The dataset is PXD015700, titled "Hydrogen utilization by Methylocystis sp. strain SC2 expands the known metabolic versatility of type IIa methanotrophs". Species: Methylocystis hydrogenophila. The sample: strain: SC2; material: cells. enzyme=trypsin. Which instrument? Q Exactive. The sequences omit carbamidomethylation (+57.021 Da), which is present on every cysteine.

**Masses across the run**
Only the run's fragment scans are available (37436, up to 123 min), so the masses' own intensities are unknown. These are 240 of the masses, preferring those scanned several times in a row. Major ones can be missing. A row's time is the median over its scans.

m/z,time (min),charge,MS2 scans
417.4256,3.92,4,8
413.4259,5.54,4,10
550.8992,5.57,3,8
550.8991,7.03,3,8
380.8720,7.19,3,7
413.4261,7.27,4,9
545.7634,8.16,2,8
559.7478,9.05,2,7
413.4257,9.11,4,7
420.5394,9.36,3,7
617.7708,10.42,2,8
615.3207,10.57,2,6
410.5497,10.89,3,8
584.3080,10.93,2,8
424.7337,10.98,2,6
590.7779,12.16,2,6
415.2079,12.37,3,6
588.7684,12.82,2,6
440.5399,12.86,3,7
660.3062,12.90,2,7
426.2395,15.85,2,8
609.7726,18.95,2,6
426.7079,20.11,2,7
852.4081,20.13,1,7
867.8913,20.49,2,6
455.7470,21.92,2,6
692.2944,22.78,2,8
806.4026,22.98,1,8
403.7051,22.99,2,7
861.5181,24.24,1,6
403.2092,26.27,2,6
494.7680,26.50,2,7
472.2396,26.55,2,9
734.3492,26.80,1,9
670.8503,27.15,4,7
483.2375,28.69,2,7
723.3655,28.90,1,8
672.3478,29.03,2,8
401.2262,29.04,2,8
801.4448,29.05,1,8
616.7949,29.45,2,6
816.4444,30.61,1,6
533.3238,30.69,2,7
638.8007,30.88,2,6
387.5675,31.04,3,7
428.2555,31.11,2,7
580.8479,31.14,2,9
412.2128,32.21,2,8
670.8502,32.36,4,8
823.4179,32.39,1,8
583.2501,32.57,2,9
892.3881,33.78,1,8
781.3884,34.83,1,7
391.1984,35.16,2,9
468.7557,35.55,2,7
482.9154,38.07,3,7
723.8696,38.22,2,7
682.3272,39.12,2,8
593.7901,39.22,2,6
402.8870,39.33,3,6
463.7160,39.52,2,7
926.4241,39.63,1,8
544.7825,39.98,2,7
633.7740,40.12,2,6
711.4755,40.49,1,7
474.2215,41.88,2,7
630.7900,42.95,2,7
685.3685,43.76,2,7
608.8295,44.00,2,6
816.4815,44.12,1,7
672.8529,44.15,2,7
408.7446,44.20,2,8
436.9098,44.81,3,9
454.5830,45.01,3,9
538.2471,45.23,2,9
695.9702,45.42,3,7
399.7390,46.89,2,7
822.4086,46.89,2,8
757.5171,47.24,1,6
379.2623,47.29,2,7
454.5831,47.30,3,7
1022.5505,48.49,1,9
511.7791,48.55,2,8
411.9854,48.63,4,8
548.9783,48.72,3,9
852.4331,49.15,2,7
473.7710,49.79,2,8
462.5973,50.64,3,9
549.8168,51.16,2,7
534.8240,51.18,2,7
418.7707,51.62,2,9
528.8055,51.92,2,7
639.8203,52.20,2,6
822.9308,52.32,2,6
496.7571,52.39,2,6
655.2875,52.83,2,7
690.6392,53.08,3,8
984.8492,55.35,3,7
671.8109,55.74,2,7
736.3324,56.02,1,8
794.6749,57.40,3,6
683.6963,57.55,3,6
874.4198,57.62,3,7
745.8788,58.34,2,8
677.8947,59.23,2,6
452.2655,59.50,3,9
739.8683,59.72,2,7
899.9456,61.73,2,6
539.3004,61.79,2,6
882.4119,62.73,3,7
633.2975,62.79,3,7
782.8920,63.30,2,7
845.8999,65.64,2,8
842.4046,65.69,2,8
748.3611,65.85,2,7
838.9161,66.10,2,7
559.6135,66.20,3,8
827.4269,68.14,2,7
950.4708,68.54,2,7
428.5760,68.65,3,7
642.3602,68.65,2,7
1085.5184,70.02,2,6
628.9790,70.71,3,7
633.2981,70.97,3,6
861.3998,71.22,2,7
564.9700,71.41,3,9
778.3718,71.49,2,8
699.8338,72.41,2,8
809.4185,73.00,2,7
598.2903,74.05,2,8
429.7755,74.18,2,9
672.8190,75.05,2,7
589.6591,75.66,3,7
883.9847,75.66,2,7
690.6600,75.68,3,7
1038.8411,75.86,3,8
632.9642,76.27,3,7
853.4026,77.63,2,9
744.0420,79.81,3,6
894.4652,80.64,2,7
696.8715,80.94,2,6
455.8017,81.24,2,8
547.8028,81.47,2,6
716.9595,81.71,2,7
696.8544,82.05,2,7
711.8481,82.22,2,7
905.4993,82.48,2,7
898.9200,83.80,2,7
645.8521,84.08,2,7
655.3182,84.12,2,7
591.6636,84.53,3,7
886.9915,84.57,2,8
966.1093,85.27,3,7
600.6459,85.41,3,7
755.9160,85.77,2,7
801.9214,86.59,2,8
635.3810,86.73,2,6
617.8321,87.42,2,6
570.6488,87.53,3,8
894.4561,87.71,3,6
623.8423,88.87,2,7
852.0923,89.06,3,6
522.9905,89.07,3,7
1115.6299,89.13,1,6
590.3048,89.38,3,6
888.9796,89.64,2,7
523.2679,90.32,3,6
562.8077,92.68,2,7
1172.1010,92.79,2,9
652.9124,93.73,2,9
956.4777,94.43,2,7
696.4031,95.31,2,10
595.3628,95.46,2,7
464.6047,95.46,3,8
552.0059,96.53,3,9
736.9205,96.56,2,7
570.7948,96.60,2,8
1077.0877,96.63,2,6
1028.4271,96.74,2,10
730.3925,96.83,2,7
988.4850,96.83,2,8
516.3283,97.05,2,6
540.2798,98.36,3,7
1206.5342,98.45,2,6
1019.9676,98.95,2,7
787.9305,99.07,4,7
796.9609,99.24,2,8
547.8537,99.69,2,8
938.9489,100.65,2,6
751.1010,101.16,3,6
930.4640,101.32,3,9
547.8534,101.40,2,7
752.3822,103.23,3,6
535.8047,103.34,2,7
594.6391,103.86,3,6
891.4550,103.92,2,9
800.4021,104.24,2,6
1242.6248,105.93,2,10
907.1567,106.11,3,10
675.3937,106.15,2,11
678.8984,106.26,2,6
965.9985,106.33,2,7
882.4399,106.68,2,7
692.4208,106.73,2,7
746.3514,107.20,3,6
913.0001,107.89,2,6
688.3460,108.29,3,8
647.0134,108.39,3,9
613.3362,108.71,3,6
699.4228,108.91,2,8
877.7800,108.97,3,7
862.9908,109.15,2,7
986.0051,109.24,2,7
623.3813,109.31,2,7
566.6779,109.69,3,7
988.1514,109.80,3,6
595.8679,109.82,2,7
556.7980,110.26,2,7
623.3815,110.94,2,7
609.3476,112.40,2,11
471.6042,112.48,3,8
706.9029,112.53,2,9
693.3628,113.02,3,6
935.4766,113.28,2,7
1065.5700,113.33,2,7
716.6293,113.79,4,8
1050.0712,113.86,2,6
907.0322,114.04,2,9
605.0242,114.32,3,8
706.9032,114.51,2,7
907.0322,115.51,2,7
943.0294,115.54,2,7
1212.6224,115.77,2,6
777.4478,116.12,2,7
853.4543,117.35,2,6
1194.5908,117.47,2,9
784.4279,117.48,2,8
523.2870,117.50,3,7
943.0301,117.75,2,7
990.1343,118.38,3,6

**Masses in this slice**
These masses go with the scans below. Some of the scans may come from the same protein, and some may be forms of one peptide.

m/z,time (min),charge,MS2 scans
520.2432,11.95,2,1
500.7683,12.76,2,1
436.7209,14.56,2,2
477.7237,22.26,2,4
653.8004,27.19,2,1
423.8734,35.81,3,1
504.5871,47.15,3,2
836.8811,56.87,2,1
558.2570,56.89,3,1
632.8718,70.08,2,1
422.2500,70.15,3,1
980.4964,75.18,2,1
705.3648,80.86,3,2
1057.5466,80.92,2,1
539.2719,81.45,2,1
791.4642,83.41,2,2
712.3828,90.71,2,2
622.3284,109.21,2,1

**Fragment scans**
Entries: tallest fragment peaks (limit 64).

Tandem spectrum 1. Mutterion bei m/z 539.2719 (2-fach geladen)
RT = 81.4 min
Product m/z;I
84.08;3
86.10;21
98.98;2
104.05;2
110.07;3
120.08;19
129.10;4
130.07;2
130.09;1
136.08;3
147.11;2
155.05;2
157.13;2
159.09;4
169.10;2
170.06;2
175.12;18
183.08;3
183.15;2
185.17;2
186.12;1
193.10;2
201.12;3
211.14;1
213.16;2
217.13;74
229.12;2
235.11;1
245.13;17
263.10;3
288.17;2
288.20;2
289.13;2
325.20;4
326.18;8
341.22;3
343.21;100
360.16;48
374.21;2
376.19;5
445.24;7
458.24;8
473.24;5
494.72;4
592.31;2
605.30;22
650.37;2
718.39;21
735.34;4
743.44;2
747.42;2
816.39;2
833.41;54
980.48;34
Best hit: PFDLFDPAR (99%)
From: Chaperone protein HtpG (htpG, A0A3G8M6X8, Methylocystis rosea)
Labelled peaks: [(86.10, "immonium L/I"), (120.08, "immonium F"), (169.10, "internal-PA"), (175.12, "y1+"), (201.12, "internal-DL-CO"), (217.13, "a2+"), (229.12, "internal-DL"), (235.11, "internal-FD-CO"), (245.13, "b2+"), (263.10, "internal-FD"), (325.20, "y3-H2O+"), (326.18, "y3-NH3+"), (343.21, "y3+"), (360.16, "b3+"), (376.19, "internal-FDL"), (445.24, "a4+"), (458.24, "y4+"), (473.24, "b4+"), (605.30, "y5+"), (718.39, "y6+"), (735.34, "b6+"), (816.39, "y7-NH3+"), (833.41, "y7+"), (980.48, "y8+")]

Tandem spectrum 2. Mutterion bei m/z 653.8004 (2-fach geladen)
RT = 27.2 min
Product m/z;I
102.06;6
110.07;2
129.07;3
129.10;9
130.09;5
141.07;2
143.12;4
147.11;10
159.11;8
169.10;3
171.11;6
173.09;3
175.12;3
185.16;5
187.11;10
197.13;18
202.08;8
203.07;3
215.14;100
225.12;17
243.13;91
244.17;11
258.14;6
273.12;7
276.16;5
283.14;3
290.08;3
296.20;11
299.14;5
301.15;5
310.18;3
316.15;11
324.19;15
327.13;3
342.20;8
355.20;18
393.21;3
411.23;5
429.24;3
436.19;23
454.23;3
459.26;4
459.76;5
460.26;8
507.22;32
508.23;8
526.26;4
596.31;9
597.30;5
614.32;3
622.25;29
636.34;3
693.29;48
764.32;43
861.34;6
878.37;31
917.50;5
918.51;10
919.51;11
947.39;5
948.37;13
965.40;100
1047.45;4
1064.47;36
Best hit: ELVSNAADACEK (99%)
From: Chaperone protein HtpG (htpG, A0A3G8M6X8, Methylocystis rosea)
Labelled peaks: [(102.06, "a1+"), (129.10, "y1-H2O+"), (130.09, "y1-NH3+"), (147.11, "y1+"), (159.11, "internal-VS-CO"), (169.10, "internal-VS-H2O"), (187.11, "internal-VS"), (202.08, "internal-SN"), (215.14, "a2+"), (225.12, "b2-H2O+"), (243.13, "b2+"), (258.14, "y2-H2O+"), (273.12, "internal-SNA"), (276.16, "y2+"), (283.14, "internal-VSN-H2O"), (290.08, "internal-CE"), (301.15, "internal-VSN"), (324.19, "b3-H2O+"), (342.20, "b3+"), (429.24, "b4+"), (436.19, "y3+"), (507.22, "y4+"), (596.31, "b6-H2O+"), (614.32, "b6+"), (622.25, "y5+"), (693.29, "y6+"), (764.32, "y7+"), (861.34, "y8-NH3+"), (878.37, "y8+"), (947.39, "y9-H2O+"), (948.37, "y9-NH3+"), (965.40, "y9+"), (1064.47, "y10+")]

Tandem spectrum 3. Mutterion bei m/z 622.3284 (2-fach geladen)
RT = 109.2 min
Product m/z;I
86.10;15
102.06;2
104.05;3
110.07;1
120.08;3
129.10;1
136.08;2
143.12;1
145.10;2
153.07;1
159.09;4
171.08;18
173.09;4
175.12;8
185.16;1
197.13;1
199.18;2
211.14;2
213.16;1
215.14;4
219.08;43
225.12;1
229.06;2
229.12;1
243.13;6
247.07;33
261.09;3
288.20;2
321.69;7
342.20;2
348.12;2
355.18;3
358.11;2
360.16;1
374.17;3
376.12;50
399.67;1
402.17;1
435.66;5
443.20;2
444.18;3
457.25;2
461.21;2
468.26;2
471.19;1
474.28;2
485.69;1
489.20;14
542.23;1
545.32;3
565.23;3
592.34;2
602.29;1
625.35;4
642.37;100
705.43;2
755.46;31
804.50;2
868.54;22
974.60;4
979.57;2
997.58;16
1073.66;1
Best hit: DMELLPAWLR (99%)
From: Chaperone protein HtpG (htpG, A0A3G8M6X8, Methylocystis rosea)
Labelled peaks: [(86.10, "immonium L/I"), (102.06, "immonium E"), (104.05, "immonium M"), (159.09, "immonium W"), (175.12, "y1+"), (211.14, "internal-LP"), (215.14, "internal-EL-CO"), (219.08, "a2+"), (225.12, "internal-EL-H2O"), (229.06, "b2-H2O+"), (243.13, "internal-EL"), (247.07, "b2+"), (261.09, "internal-ME"), (288.20, "y2+"), (321.69, "y5++"), (348.12, "a3+"), (355.18, "internal-PAW"), (358.11, "b3-H2O+"), (374.17, "internal-MEL"), (376.12, "b3+"), (457.25, "y3-NH3+"), (461.21, "a4+"), (468.26, "internal-LPAW"), (471.19, "b4-H2O+"), (474.28, "y3+"), (489.20, "b4+"), (545.32, "y4+"), (602.29, "b5+"), (625.35, "y5-NH3+"), (642.37, "y5+"), (755.46, "y6+"), (868.54, "y7+"), (979.57, "y8-H2O+"), (997.58, "y8+")]

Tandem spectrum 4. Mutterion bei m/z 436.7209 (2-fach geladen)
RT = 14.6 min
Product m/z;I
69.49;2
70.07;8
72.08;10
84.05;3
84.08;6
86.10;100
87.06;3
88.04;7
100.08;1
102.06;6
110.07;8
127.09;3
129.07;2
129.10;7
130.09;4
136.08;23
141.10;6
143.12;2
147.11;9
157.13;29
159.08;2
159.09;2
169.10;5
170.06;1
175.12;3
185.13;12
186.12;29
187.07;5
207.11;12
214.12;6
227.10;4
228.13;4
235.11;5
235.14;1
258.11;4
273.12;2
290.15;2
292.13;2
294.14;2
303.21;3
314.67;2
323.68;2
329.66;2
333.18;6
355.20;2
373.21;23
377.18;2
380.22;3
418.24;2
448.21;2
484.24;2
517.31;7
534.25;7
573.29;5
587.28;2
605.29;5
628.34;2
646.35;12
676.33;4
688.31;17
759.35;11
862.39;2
Best hit: LADAEPEK (99%)
From: Chaperone protein HtpG (htpG, A0A3G8M6X8, Methylocystis rosea)
Labelled peaks: [(70.07, "immonium P"), (84.05, "immonium E-H2O"), (84.08, "immonium K-NH3"), (86.10, "immonium L/I"), (88.04, "immonium D"), (102.06, "immonium E"), (129.10, "y1-H2O+"), (130.09, "y1-NH3+"), (147.11, "y1+"), (157.13, "a2+"), (159.08, "internal-AD-CO"), (185.13, "b2+"), (187.07, "internal-AD"), (227.10, "internal-EP"), (258.11, "internal-ADA"), (355.20, "y3-H2O+"), (373.21, "y3+"), (484.24, "y4-H2O+"), (573.29, "y5+"), (688.31, "y6+"), (759.35, "y7+")]
Further peaks fit a co-eluting peptide: GGIEVDRK/2 at m/z 437.24, with b3+ 228.13, y2+ 303.21, y3+ 418.24, y4+ 517.31, y5+ 646.35

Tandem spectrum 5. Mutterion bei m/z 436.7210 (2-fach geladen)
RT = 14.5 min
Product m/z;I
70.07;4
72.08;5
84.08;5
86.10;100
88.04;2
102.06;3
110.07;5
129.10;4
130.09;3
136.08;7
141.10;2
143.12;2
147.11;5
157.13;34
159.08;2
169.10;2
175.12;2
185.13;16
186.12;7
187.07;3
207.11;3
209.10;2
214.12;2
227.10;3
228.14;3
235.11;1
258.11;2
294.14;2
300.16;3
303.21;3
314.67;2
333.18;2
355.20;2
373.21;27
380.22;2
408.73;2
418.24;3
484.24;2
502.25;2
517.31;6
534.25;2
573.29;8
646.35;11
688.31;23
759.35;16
Same precursor as scan 4 and at about the same time. Shared peaks include that scan's b2+, y1+, y3+, y5+, y6+ and y7+.
Best hit: LADAEPEK (99%)
From: Chaperone protein HtpG (htpG, A0A3G8M6X8, Methylocystis rosea)
Labelled peaks: [(70.07, "immonium P"), (84.08, "immonium K-NH3"), (86.10, "immonium L/I"), (88.04, "immonium D"), (102.06, "immonium E"), (129.10, "y1-H2O+"), (130.09, "y1-NH3+"), (147.11, "y1+"), (157.13, "a2+"), (159.08, "internal-AD-CO"), (185.13, "b2+"), (187.07, "internal-AD"), (227.10, "internal-EP"), (258.11, "internal-ADA"), (300.16, "b3+"), (355.20, "y3-H2O+"), (373.21, "y3+"), (484.24, "y4-H2O+"), (502.25, "y4+"), (573.29, "y5+"), (688.31, "y6+"), (759.35, "y7+")]
Further peaks fit a co-eluting peptide: GGIEVDRK/2 at m/z 437.24, with b3+ 228.14, y2+ 303.21, y3+ 418.24, y4+ 517.31, y5+ 646.35

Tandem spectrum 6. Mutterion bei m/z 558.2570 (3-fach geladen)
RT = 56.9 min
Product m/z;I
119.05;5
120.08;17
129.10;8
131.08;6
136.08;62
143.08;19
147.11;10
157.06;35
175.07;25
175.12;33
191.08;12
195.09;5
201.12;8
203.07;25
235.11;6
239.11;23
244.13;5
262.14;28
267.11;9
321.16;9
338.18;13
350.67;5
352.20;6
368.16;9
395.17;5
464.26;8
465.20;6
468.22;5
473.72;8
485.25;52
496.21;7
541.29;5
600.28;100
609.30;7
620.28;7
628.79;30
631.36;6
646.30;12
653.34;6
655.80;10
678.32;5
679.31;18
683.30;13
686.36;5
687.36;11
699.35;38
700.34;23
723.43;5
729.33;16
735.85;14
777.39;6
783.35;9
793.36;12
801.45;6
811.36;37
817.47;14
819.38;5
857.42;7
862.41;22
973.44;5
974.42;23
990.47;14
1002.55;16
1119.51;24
Best hit: SDITHEQYVDFYR (99%)
From: Chaperone protein HtpG (htpG, A0A3G8M6X8, Methylocystis rosea)
Labelled peaks: [(120.08, "immonium F"), (136.08, "immonium Y"), (175.07, "a2+"), (175.12, "y1+"), (203.07, "b2+"), (239.11, "internal-TH"), (267.11, "internal-HE"), (321.16, "y2-NH3+"), (338.18, "y2+"), (352.20, "internal-ITH"), (368.16, "internal-THE"), (395.17, "internal-HEQ"), (468.22, "y3-NH3+"), (485.25, "y3+"), (496.21, "internal-THEQ"), (600.28, "y4+"), (620.28, "y9-NH3++"), (628.79, "y9++"), (679.31, "y10++"), (683.30, "b6+"), (699.35, "y5+"), (735.85, "y11++"), (811.36, "b7+"), (862.41, "y6+"), (973.44, "y7-NH3+"), (974.42, "b8+"), (990.47, "y7+"), (1119.51, "y8+")]

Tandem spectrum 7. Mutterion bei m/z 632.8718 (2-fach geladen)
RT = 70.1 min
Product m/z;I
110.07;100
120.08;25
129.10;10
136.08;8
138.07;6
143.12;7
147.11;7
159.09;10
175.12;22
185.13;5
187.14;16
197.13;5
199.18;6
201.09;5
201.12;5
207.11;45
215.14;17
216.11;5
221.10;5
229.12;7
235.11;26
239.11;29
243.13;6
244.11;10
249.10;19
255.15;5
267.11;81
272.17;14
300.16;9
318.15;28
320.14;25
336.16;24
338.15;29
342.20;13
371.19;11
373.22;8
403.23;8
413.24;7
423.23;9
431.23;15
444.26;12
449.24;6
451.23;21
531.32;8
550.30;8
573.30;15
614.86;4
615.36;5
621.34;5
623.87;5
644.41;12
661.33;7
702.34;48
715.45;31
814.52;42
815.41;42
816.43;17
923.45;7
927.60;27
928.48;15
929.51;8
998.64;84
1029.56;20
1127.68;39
Best hit: HEAIVALATALR (99%)
From: Chaperone protein HtpG (htpG, A0A3G8M6X8, Methylocystis rosea)
Labelled peaks: [(110.07, "immonium H"), (175.12, "y1+"), (185.13, "internal-AI"), (201.09, "internal-EA"), (239.11, "a2+"), (249.10, "b2-H2O+"), (267.11, "b2+"), (320.14, "b3-H2O+"), (338.15, "b3+"), (403.23, "b8++"), (413.24, "internal-EAIV"), (423.23, "a4+"), (451.23, "b4+"), (531.32, "y5+"), (550.30, "b5+"), (621.34, "b6+"), (623.87, "prec-H2O++"), (644.41, "y6+"), (715.45, "y7+"), (814.52, "y8+"), (927.60, "y9+"), (998.64, "y10+"), (1127.68, "y11+")]

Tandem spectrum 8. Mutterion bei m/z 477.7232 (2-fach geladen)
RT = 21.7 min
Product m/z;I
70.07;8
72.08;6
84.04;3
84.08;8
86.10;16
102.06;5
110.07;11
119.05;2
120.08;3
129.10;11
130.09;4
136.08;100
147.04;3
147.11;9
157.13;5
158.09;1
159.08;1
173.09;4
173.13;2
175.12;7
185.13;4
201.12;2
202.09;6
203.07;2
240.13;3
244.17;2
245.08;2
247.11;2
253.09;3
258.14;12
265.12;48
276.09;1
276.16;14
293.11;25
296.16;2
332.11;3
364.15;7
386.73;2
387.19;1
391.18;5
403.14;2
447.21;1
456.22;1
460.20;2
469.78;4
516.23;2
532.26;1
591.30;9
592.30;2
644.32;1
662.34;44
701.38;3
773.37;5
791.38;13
Best hit: YEALSDEK (99%)
From: Chaperone protein HtpG (htpG, A0A3G8M6X8, Methylocystis rosea)
Labelled peaks: [(84.04, "immonium E-H2O"), (84.08, "immonium K-NH3"), (86.10, "immonium L/I"), (102.06, "immonium E"), (129.10, "y1-H2O+"), (130.09, "y1-NH3+"), (136.08, "immonium Y"), (147.11, "y1+"), (157.13, "internal-AL-CO"), (173.13, "internal-LS-CO"), (185.13, "internal-AL"), (201.12, "internal-LS"), (203.07, "internal-SD"), (245.08, "internal-DE"), (258.14, "y2-H2O+"), (265.12, "a2+"), (276.16, "y2+"), (293.11, "b2+"), (332.11, "internal-SDE"), (364.15, "b3+"), (387.19, "y7-H2O++"), (391.18, "y3+"), (460.20, "y4-H2O+"), (591.30, "y5+"), (644.32, "y6-H2O+"), (662.34, "y6+"), (773.37, "y7-H2O+"), (791.38, "y7+")]

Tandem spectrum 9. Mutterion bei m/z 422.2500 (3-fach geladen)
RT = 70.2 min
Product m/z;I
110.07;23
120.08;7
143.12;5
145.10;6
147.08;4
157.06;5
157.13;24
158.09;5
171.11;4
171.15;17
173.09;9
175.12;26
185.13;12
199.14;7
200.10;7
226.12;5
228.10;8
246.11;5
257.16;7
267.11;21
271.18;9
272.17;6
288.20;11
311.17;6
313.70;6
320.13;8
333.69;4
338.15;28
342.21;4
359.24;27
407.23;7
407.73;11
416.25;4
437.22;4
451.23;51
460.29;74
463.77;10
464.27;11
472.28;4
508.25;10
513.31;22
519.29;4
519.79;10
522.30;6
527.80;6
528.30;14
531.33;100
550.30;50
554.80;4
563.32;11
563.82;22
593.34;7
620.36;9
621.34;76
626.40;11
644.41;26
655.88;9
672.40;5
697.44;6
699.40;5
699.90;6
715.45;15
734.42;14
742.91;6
The same neutral mass as scan 7, in a different charge state and at about the same time. Shared peaks include scan 7's b3+, b4+, b5+, b6+, y1+, y5+, y6+ and y7+.
Best hit: HEAIVALATALR (99%)
From: Chaperone protein HtpG (htpG, A0A3G8M6X8, Methylocystis rosea)
Labelled peaks: [(110.07, "immonium H"), (143.12, "internal-VA-CO"), (145.10, "internal-AT-CO"), (157.13, "internal-AI-CO"), (158.09, "y1-NH3+"), (171.11, "internal-VA"), (173.09, "internal-AT"), (175.12, "y1+"), (185.13, "internal-AI"), (226.12, "b4++"), (257.16, "y5-H2O++"), (267.11, "b2+"), (271.18, "y2-NH3+"), (288.20, "y2+"), (311.17, "b6++"), (313.70, "y6-H2O++"), (320.13, "b3-H2O+"), (338.15, "b3+"), (342.21, "y3-NH3+"), (359.24, "y3+"), (451.23, "b4+"), (460.29, "y4+"), (513.31, "y5-H2O+"), (522.30, "a5+"), (531.33, "y5+"), (550.30, "b5+"), (593.34, "a6+"), (621.34, "b6+"), (626.40, "y6-H2O+"), (644.41, "y6+"), (697.44, "y7-H2O+"), (715.45, "y7+"), (734.42, "b7+")]

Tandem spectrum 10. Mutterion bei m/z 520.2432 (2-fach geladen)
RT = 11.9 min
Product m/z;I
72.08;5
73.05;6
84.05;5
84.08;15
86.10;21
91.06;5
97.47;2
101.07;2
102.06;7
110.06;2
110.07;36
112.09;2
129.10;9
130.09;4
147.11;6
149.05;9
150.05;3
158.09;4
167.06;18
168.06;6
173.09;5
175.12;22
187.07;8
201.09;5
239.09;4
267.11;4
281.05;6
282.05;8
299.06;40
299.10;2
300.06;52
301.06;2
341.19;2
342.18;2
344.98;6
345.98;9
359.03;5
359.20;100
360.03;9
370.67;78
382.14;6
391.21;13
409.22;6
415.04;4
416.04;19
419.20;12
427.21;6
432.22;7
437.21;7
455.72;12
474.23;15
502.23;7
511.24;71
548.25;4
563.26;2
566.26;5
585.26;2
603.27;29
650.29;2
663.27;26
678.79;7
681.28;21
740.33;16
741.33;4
Best hit: EGLHEDPSR (99%)
From: Chaperone protein HtpG (htpG, A0A3G8M6X8, Methylocystis rosea)
Labelled peaks: [(84.05, "immonium E-H2O"), (86.10, "immonium L/I"), (102.06, "a1+"), (110.07, "immonium H"), (112.09, "immonium R-NH3"), (158.09, "y1-NH3+"), (175.12, "y1+"), (187.07, "b2+"), (267.11, "internal-HE"), (341.19, "y3-H2O+"), (342.18, "y3-NH3+"), (359.20, "y3+"), (370.67, "y6++"), (382.14, "internal-HED"), (409.22, "a4+"), (419.20, "b4-H2O+"), (427.21, "y7++"), (437.21, "b4+"), (455.72, "y8++"), (474.23, "y4+"), (511.24, "prec-H2O++"), (548.25, "b5-H2O+"), (566.26, "b5+"), (585.26, "y5-H2O+"), (603.27, "y5+"), (663.27, "b6-H2O+"), (681.28, "b6+"), (740.33, "y6+")]

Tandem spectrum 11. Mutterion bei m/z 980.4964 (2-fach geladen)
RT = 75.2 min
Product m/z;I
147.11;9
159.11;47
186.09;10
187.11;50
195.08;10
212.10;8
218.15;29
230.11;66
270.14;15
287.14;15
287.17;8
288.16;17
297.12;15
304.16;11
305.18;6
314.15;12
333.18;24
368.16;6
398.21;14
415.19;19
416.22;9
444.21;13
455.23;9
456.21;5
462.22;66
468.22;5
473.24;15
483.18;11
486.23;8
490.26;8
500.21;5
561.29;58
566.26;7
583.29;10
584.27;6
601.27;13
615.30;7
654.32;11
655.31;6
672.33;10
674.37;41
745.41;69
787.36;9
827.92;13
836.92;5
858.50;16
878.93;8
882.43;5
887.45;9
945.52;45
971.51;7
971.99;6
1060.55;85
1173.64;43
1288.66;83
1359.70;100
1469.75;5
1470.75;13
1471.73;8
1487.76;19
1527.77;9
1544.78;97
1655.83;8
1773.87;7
Best hit: SVTQGQADIDSIALVEDAK (99%)
From: a variant or close relative of Chaperone protein HtpG (htpG, A0A3G8M6X8, Methylocystis rosea)
Labelled peaks: [(147.11, "y1+"), (159.11, "a2+"), (186.09, "internal-QG"), (187.11, "b2+"), (212.10, "internal-TQ-H2O"), (218.15, "y2+"), (230.11, "internal-TQ"), (270.14, "b3-H2O+"), (287.14, "internal-TQG"), (288.16, "b3+"), (314.15, "internal-QGQ"), (333.18, "y3+"), (398.21, "b4-H2O+"), (415.19, "internal-TQGQ"), (416.22, "b4+"), (444.21, "y4-H2O+"), (455.23, "b5-H2O+"), (456.21, "b5-NH3+"), (462.22, "y4+"), (473.24, "b5+"), (561.29, "y5+"), (583.29, "b6-H2O+"), (584.27, "b6-NH3+"), (654.32, "b7-H2O+"), (655.31, "b7-NH3+"), (672.33, "b7+"), (674.37, "y6+"), (745.41, "y7+"), (787.36, "b8+"), (827.92, "y16-H2O++"), (836.92, "y16++"), (858.50, "y8+"), (878.93, "y17-NH3++"), (882.43, "b9-H2O+"), (887.45, "y17++"), (945.52, "y9+"), (971.99, "prec-NH3++"), (1060.55, "y10+"), (1173.64, "y11+"), (1288.66, "y12+"), (1359.70, "y13+"), (1469.75, "y14-H2O+"), (1470.75, "y14-NH3+"), (1487.76, "y14+"), (1544.78, "y15+")]

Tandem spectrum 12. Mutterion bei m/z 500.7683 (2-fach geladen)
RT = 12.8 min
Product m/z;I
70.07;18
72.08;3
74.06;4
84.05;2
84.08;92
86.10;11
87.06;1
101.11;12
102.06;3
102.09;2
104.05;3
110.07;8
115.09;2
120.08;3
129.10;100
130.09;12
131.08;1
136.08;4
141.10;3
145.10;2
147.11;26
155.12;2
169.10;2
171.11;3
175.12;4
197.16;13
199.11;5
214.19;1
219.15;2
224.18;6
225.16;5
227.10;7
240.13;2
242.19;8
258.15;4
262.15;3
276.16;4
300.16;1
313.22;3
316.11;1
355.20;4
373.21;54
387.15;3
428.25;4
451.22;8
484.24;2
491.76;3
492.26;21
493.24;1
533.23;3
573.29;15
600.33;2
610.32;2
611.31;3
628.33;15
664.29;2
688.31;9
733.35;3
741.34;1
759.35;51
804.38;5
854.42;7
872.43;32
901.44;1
Against scan 5, this peptide measures about 128.09 Da heavier. The peaks in common include that scan's y1+, y3+, y5+, y6+ and y7+. Shifted by that mass: scan 5's b2+ to 313.22 (b3+ here), b3+ to 428.25 (b4+ here).
Best hit: KLADAEPEK (99%)
From: Chaperone protein HtpG (htpG, A0A3G8M6X8, Methylocystis rosea)
Labelled peaks: [(70.07, "immonium P"), (84.05, "immonium E-H2O"), (84.08, "immonium K-NH3"), (86.10, "immonium L/I"), (101.11, "a1+"), (102.06, "immonium E"), (129.10, "y1-H2O+"), (130.09, "y1-NH3+"), (147.11, "y1+"), (199.11, "internal-EP-CO"), (214.19, "a2+"), (224.18, "b2-H2O+"), (225.16, "b2-NH3+"), (227.10, "internal-EP"), (242.19, "b2+"), (258.15, "y2-H2O+"), (276.16, "y2+"), (300.16, "internal-LAD"), (313.22, "b3+"), (316.11, "internal-DAE"), (355.20, "y3-H2O+"), (373.21, "y3+"), (387.15, "internal-ADAE"), (428.25, "b4+"), (484.24, "y4-H2O+"), (491.76, "prec-H2O++"), (492.26, "prec-NH3++"), (573.29, "y5+"), (600.33, "a6+"), (610.32, "b6-H2O+"), (611.31, "b6-NH3+"), (628.33, "b6+"), (688.31, "y6+"), (741.34, "y7-H2O+"), (759.35, "y7+"), (854.42, "b8+"), (872.43, "y8+")]

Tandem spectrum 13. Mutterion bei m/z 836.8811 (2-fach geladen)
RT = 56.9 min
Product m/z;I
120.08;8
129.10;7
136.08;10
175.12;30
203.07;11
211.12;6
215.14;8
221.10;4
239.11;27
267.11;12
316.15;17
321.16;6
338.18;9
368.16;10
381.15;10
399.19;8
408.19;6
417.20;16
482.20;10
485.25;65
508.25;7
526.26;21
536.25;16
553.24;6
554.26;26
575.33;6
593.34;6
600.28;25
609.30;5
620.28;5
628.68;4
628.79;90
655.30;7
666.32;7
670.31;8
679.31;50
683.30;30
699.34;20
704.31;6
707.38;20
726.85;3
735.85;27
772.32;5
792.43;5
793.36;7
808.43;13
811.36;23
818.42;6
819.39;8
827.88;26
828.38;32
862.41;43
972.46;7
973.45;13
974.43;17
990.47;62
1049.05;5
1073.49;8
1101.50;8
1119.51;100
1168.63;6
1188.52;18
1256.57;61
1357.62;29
The same neutral mass as scan 6, at another charge and at about the same time. The peaks in common include that scan's y4+, y5+, y6+, y7+, y8+, y9++, y10++ and y11++.
Best hit: SDITHEQYVDFYR (99%)
From: Chaperone protein HtpG (htpG, A0A3G8M6X8, Methylocystis rosea)
Labelled peaks: [(120.08, "immonium F"), (136.08, "immonium Y"), (175.12, "y1+"), (203.07, "b2+"), (211.12, "internal-TH-CO"), (215.14, "internal-IT"), (221.10, "internal-TH-H2O"), (239.11, "internal-TH"), (267.11, "internal-HE"), (316.15, "b3+"), (321.16, "y2-NH3+"), (338.18, "y2+"), (368.16, "internal-THE"), (399.19, "b4-H2O+"), (417.20, "b4+"), (485.25, "y3+"), (526.26, "a5+"), (536.25, "b5-H2O+"), (554.26, "b5+"), (600.28, "y4+"), (620.28, "y9-NH3++"), (628.79, "y9++"), (655.30, "a6+"), (670.31, "y10-H2O++"), (679.31, "y10++"), (683.30, "b6+"), (699.34, "y5+"), (726.85, "y11-H2O++"), (735.85, "y11++"), (811.36, "b7+"), (827.88, "prec-H2O++"), (828.38, "prec-H2O++ isotope"), (862.41, "y6+"), (972.46, "y7-H2O+"), (973.45, "y7-NH3+"), (990.47, "y7+"), (1073.49, "b9+"), (1101.50, "y8-H2O+"), (1119.51, "y8+"), (1188.52, "b10+"), (1256.57, "y9+"), (1357.62, "y10+")]

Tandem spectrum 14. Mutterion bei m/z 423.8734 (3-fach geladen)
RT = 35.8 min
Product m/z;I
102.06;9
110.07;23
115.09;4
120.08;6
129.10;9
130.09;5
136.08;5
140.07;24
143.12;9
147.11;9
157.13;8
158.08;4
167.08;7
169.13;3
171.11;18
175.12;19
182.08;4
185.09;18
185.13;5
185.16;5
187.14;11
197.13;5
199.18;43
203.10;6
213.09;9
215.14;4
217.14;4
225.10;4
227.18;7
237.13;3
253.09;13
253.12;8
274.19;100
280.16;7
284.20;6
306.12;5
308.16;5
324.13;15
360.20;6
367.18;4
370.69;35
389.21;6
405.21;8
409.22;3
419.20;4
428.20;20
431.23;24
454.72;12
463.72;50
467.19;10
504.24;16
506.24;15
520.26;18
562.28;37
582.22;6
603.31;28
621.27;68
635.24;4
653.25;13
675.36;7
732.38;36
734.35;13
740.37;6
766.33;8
Best hit: ETLADHVDDVR (99%)
From: a variant or close relative of Chaperone protein HtpG (htpG, A0A3G8M6X8, Methylocystis rosea)
Labelled peaks: [(102.06, "a1+"), (110.07, "immonium H"), (157.13, "internal-LA-CO"), (175.12, "y1+"), (185.13, "internal-LA"), (187.14, "internal-TL-CO"), (197.13, "internal-TL-H2O"), (203.10, "a2+"), (213.09, "b2-H2O+"), (215.14, "internal-TL"), (225.10, "internal-DH-CO"), (237.13, "internal-HV"), (253.09, "internal-DH"), (274.19, "y2+"), (324.13, "internal-ADH"), (370.69, "y6++"), (389.21, "y3+"), (419.20, "y7-H2O++"), (428.20, "y7++"), (454.72, "y8-H2O++"), (463.72, "y8++"), (467.19, "internal-DHVD"), (504.24, "y4+"), (520.26, "y9++"), (562.28, "y10-NH3++"), (603.31, "y5+"), (740.37, "y6+")]

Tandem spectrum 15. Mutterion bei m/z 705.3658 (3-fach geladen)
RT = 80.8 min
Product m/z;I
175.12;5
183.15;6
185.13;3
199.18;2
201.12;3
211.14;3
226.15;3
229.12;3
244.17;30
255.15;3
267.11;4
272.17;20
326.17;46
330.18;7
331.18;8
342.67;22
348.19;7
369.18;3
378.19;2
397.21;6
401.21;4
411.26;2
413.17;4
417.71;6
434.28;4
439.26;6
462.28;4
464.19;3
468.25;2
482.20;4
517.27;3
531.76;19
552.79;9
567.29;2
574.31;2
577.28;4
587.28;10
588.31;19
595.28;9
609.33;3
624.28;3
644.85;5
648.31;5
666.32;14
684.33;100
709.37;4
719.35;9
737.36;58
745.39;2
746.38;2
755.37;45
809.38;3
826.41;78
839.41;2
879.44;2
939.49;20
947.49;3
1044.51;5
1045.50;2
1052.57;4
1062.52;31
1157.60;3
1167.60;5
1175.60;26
Best hit: EHSGAIAAPIDLIAAPGEEPR (99%)
From: Chaperone protein HtpG (htpG, A0A3G8M6X8, Methylocystis rosea)
Labelled peaks: [(175.12, "y1+"), (183.15, "internal-PI-CO"), (185.13, "internal-AI"), (201.12, "internal-ID-CO"), (211.14, "internal-PI"), (229.12, "internal-ID"), (255.15, "y2-NH3+"), (267.11, "b2+"), (272.17, "y2+"), (326.17, "internal-PID"), (342.67, "y6++"), (369.18, "b8++"), (378.19, "y7++"), (397.21, "internal-APID"), (401.21, "y3+"), (413.17, "internal-PGEE"), (417.71, "b9++"), (439.26, "internal-PIDL"), (464.19, "b5-H2O+"), (482.20, "b5+"), (531.76, "b11++"), (567.29, "a6+"), (577.28, "b6-H2O+"), (587.28, "y5+"), (588.31, "b12++"), (595.28, "b6+"), (644.85, "b13++"), (648.31, "b7-H2O+"), (666.32, "b7+"), (684.33, "y6+"), (709.37, "a8+"), (719.35, "b8-H2O+"), (737.36, "b8+"), (755.37, "y7+"), (809.38, "y8-NH3+"), (826.41, "y8+"), (939.49, "y9+"), (947.49, "b10+"), (1044.51, "b11-H2O+"), (1052.57, "y10+"), (1062.52, "b11+"), (1157.60, "b12-H2O+"), (1167.60, "y11+"), (1175.60, "b12+")]

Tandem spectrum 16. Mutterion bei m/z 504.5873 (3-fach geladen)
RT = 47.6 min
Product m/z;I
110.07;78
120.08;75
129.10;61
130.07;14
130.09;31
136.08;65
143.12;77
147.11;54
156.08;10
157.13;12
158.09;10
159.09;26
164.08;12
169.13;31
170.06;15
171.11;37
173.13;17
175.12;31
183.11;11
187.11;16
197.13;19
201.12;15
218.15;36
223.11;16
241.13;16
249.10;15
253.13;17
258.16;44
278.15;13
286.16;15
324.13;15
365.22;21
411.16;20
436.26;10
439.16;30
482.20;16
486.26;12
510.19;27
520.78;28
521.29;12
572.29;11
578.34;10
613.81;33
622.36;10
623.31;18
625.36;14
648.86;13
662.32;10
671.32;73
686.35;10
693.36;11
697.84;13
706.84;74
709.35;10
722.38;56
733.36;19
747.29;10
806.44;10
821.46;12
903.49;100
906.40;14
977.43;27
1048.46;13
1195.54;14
Best hit: VADGEHPIDAAAFAK (99%)
From: Chaperone protein HtpG (htpG, A0A3G8M6X8, Methylocystis rosea)
Labelled peaks: [(110.07, "immonium H"), (120.08, "immonium F"), (129.10, "y1-H2O+"), (130.09, "y1-NH3+"), (143.12, "a2+"), (147.11, "y1+"), (171.11, "b2+"), (183.11, "y3++"), (201.12, "y2-NH3+"), (218.15, "y2+"), (324.13, "internal-GEH"), (365.22, "y3+"), (436.26, "y4+"), (439.16, "internal-DGEH"), (520.78, "y10++"), (613.81, "y12++"), (662.32, "y13-H2O++"), (671.32, "y13++"), (693.36, "y7+"), (697.84, "y14-H2O++"), (706.84, "y14++"), (806.44, "y8+"), (903.49, "y9+")]

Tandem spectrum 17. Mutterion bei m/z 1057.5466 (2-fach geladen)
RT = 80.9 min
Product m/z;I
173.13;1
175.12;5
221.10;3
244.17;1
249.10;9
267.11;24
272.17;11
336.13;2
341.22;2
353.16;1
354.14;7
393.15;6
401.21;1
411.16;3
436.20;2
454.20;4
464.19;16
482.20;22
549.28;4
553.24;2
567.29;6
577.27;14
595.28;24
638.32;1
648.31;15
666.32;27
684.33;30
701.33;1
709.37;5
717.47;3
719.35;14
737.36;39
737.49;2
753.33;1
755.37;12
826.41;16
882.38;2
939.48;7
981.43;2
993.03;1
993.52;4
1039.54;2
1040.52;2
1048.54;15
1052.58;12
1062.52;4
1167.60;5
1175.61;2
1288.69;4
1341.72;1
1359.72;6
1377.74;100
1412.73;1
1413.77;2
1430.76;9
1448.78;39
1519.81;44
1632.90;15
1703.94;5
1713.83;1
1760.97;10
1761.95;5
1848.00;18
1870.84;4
Same neutral mass as scan 15, at another charge and at about the same time. Shared peaks include that scan's y2+, y3+, y6+, y7+, y8+, y9+, y10+ and y11+.
Best hit: EHSGAIAAPIDLIAAPGEEPR (99%)
From: Chaperone protein HtpG (htpG, A0A3G8M6X8, Methylocystis rosea)
Labelled peaks: [(175.12, "y1+"), (249.10, "b2-H2O+"), (267.11, "b2+"), (272.17, "y2+"), (336.13, "b3-H2O+"), (353.16, "internal-HSGA"), (354.14, "b3+"), (393.15, "b4-H2O+"), (401.21, "y3+"), (411.16, "b4+"), (454.20, "a5+"), (464.19, "b5-H2O+"), (482.20, "b5+"), (567.29, "a6+"), (577.27, "b6-H2O+"), (595.28, "b6+"), (648.31, "b7-H2O+"), (666.32, "b7+"), (684.33, "y6+"), (709.37, "a8+"), (719.35, "b8-H2O+"), (737.36, "b8+"), (755.37, "y7+"), (826.41, "y8+"), (939.48, "y9+"), (993.03, "y20++"), (1048.54, "prec-H2O++"), (1052.58, "y10+"), (1062.52, "b11+"), (1167.60, "y11+"), (1175.61, "b12+"), (1288.69, "b13+"), (1341.72, "b14-H2O+"), (1359.72, "b14+"), (1377.74, "y13+"), (1430.76, "b15+"), (1448.78, "y14+"), (1519.81, "y15+"), (1632.90, "y16+"), (1703.94, "y17+"), (1760.97, "y18+"), (1848.00, "y19+")]

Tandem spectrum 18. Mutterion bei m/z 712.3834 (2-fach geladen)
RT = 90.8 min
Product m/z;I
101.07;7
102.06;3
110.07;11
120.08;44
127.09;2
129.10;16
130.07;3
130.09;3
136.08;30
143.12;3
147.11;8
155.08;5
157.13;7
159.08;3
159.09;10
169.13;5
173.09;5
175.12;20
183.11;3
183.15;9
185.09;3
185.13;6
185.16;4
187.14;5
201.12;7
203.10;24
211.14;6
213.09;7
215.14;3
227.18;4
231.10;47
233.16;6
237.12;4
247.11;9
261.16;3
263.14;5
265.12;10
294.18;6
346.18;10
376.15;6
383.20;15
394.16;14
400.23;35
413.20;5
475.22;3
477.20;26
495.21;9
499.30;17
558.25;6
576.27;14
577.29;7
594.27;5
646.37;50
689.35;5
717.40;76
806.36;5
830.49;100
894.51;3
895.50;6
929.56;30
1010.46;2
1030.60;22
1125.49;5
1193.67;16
Best hit: TEYTVLAFVPGAR (99%)
From: Chaperone protein HtpG (htpG, A0A3G8M6X8, Methylocystis rosea)
Labelled peaks: [(102.06, "immonium E"), (120.08, "immonium F"), (127.09, "internal-PG-CO"), (136.08, "immonium Y"), (155.08, "internal-PG"), (157.13, "internal-LA-CO"), (175.12, "y1+"), (183.11, "internal-TV-H2O"), (185.13, "internal-LA"), (201.12, "internal-TV"), (203.10, "a2+"), (213.09, "b2-H2O+"), (231.10, "b2+"), (237.12, "internal-YT-CO"), (247.11, "internal-YT-H2O"), (265.12, "internal-YT"), (376.15, "b3-H2O+"), (383.20, "y4-NH3+"), (394.16, "b3+"), (400.23, "y4+"), (477.20, "b4-H2O+"), (495.21, "b4+"), (499.30, "y5+"), (576.27, "b5-H2O+"), (594.27, "b5+"), (646.37, "y6+"), (689.35, "b6-H2O+"), (717.40, "y7+"), (830.49, "y8+"), (929.56, "y9+"), (1030.60, "y10+"), (1193.67, "y11+")]

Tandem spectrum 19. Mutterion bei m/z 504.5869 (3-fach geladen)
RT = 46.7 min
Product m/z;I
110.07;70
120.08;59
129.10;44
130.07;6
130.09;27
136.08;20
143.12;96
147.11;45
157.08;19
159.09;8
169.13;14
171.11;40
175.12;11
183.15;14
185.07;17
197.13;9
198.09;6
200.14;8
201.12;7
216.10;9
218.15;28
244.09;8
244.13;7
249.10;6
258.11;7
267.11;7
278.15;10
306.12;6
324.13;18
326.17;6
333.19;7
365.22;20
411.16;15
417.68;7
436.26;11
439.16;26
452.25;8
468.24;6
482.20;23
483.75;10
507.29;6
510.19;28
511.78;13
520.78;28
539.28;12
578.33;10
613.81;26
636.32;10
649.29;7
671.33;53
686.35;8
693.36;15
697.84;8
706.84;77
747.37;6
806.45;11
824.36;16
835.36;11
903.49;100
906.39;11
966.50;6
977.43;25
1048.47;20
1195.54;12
Same precursor as scan 16. Recurring here: scan 16's y4+, y7+, y8+, y9+, y10++, y12++, y13++ and y14++.
Best hit: VADGEHPIDAAAFAK (99%)
From: Chaperone protein HtpG (htpG, A0A3G8M6X8, Methylocystis rosea)
Labelled peaks: [(110.07, "immonium H"), (120.08, "immonium F"), (129.10, "y1-H2O+"), (130.09, "y1-NH3+"), (143.12, "a2+"), (147.11, "y1+"), (171.11, "b2+"), (200.14, "y2-H2O+"), (201.12, "y2-NH3+"), (218.15, "y2+"), (244.09, "internal-ADG"), (249.10, "internal-EH-H2O"), (258.11, "internal-DAA"), (267.11, "internal-EH"), (306.12, "internal-GEH-H2O"), (324.13, "internal-GEH"), (326.17, "internal-PID"), (365.22, "y3+"), (436.26, "y4+"), (439.16, "internal-DGEH"), (452.25, "y9++"), (468.24, "internal-PIDAA"), (507.29, "y5+"), (511.78, "y10-H2O++"), (520.78, "y10++"), (539.28, "internal-PIDAAA"), (578.33, "y6+"), (613.81, "y12++"), (671.33, "y13++"), (693.36, "y7+"), (697.84, "y14-H2O++"), (706.84, "y14++"), (806.45, "y8+"), (903.49, "y9+")]

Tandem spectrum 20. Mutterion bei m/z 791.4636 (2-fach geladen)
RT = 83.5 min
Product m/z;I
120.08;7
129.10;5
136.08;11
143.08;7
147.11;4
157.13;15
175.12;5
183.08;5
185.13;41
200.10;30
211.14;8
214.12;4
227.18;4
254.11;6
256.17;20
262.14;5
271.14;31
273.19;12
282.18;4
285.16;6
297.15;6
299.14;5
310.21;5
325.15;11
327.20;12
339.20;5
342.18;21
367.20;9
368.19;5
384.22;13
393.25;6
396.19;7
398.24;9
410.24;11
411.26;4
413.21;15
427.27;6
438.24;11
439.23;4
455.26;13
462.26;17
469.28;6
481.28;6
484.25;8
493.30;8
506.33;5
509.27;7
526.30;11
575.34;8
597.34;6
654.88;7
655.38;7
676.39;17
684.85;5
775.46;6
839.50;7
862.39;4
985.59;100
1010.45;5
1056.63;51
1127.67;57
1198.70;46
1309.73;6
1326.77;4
Best hit: LAAQAAAPLVTISLDK (99%)
From: Chaperone protein HtpG (htpG, A0A3G8M6X8, Methylocystis rosea)
Labelled peaks: [(129.10, "y1-H2O+"), (143.08, "internal-AA"), (147.11, "y1+"), (157.13, "a2+"), (185.13, "b2+"), (200.10, "internal-AQ"), (211.14, "internal-PL"), (214.12, "internal-AAA"), (256.17, "b3+"), (262.14, "y2+"), (271.14, "internal-AAQ"), (282.18, "internal-APL"), (310.21, "internal-PLV"), (342.18, "internal-AAQA"), (367.20, "b4-NH3+"), (384.22, "b4+"), (411.26, "internal-PLVT"), (427.27, "a5+"), (438.24, "b5-NH3+"), (455.26, "b5+"), (462.26, "y4+"), (493.30, "y9++"), (509.27, "b6-NH3+"), (526.30, "b6+"), (575.34, "y5+"), (597.34, "b7+"), (654.88, "y13-H2O++"), (655.38, "y13-H2O++ isotope"), (676.39, "y6+"), (775.46, "y7+"), (985.59, "y9+"), (1056.63, "y10+"), (1127.67, "y11+"), (1198.70, "y12+"), (1309.73, "y13-NH3+"), (1326.77, "y13+")]

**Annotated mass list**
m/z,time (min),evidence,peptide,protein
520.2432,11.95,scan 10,EGLHEDPSR,htpG
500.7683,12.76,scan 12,KLADAEPEK,htpG
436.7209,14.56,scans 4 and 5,LADAEPEK,htpG
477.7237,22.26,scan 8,YEALSDEK,htpG
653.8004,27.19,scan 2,ELVSNAADACEK,htpG
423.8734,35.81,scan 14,ETLADHVDDVR,a variant or close relative of htpG
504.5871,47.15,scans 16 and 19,VADGEHPIDAAAFAK,htpG
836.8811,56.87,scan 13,SDITHEQYVDFYR,htpG
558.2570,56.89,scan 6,SDITHEQYVDFYR,htpG
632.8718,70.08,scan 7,HEAIVALATALR,htpG
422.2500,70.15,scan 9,HEAIVALATALR,htpG
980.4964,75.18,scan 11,SVTQGQADIDSIALVEDAK,a variant or close relative of htpG
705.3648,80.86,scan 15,EHSGAIAAPIDLIAAPGEEPR,htpG
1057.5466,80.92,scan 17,EHSGAIAAPIDLIAAPGEEPR,htpG
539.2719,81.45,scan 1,PFDLFDPAR,htpG
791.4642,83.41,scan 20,LAAQAAAPLVTISLDK,htpG
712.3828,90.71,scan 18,TEYTVLAFVPGAR,htpG
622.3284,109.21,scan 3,DMELLPAWLR,htpG

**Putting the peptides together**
- Scans 1, 2, 3, 4, 5, 6, 7, 8, 9, 10, 11, 12, 13, 14, 15, 16, 17, 18, 19 and 20: 15 peptides of Chaperone protein HtpG (htpG, A0A3G8M6X8, Methylocystis rosea) or of its close relatives.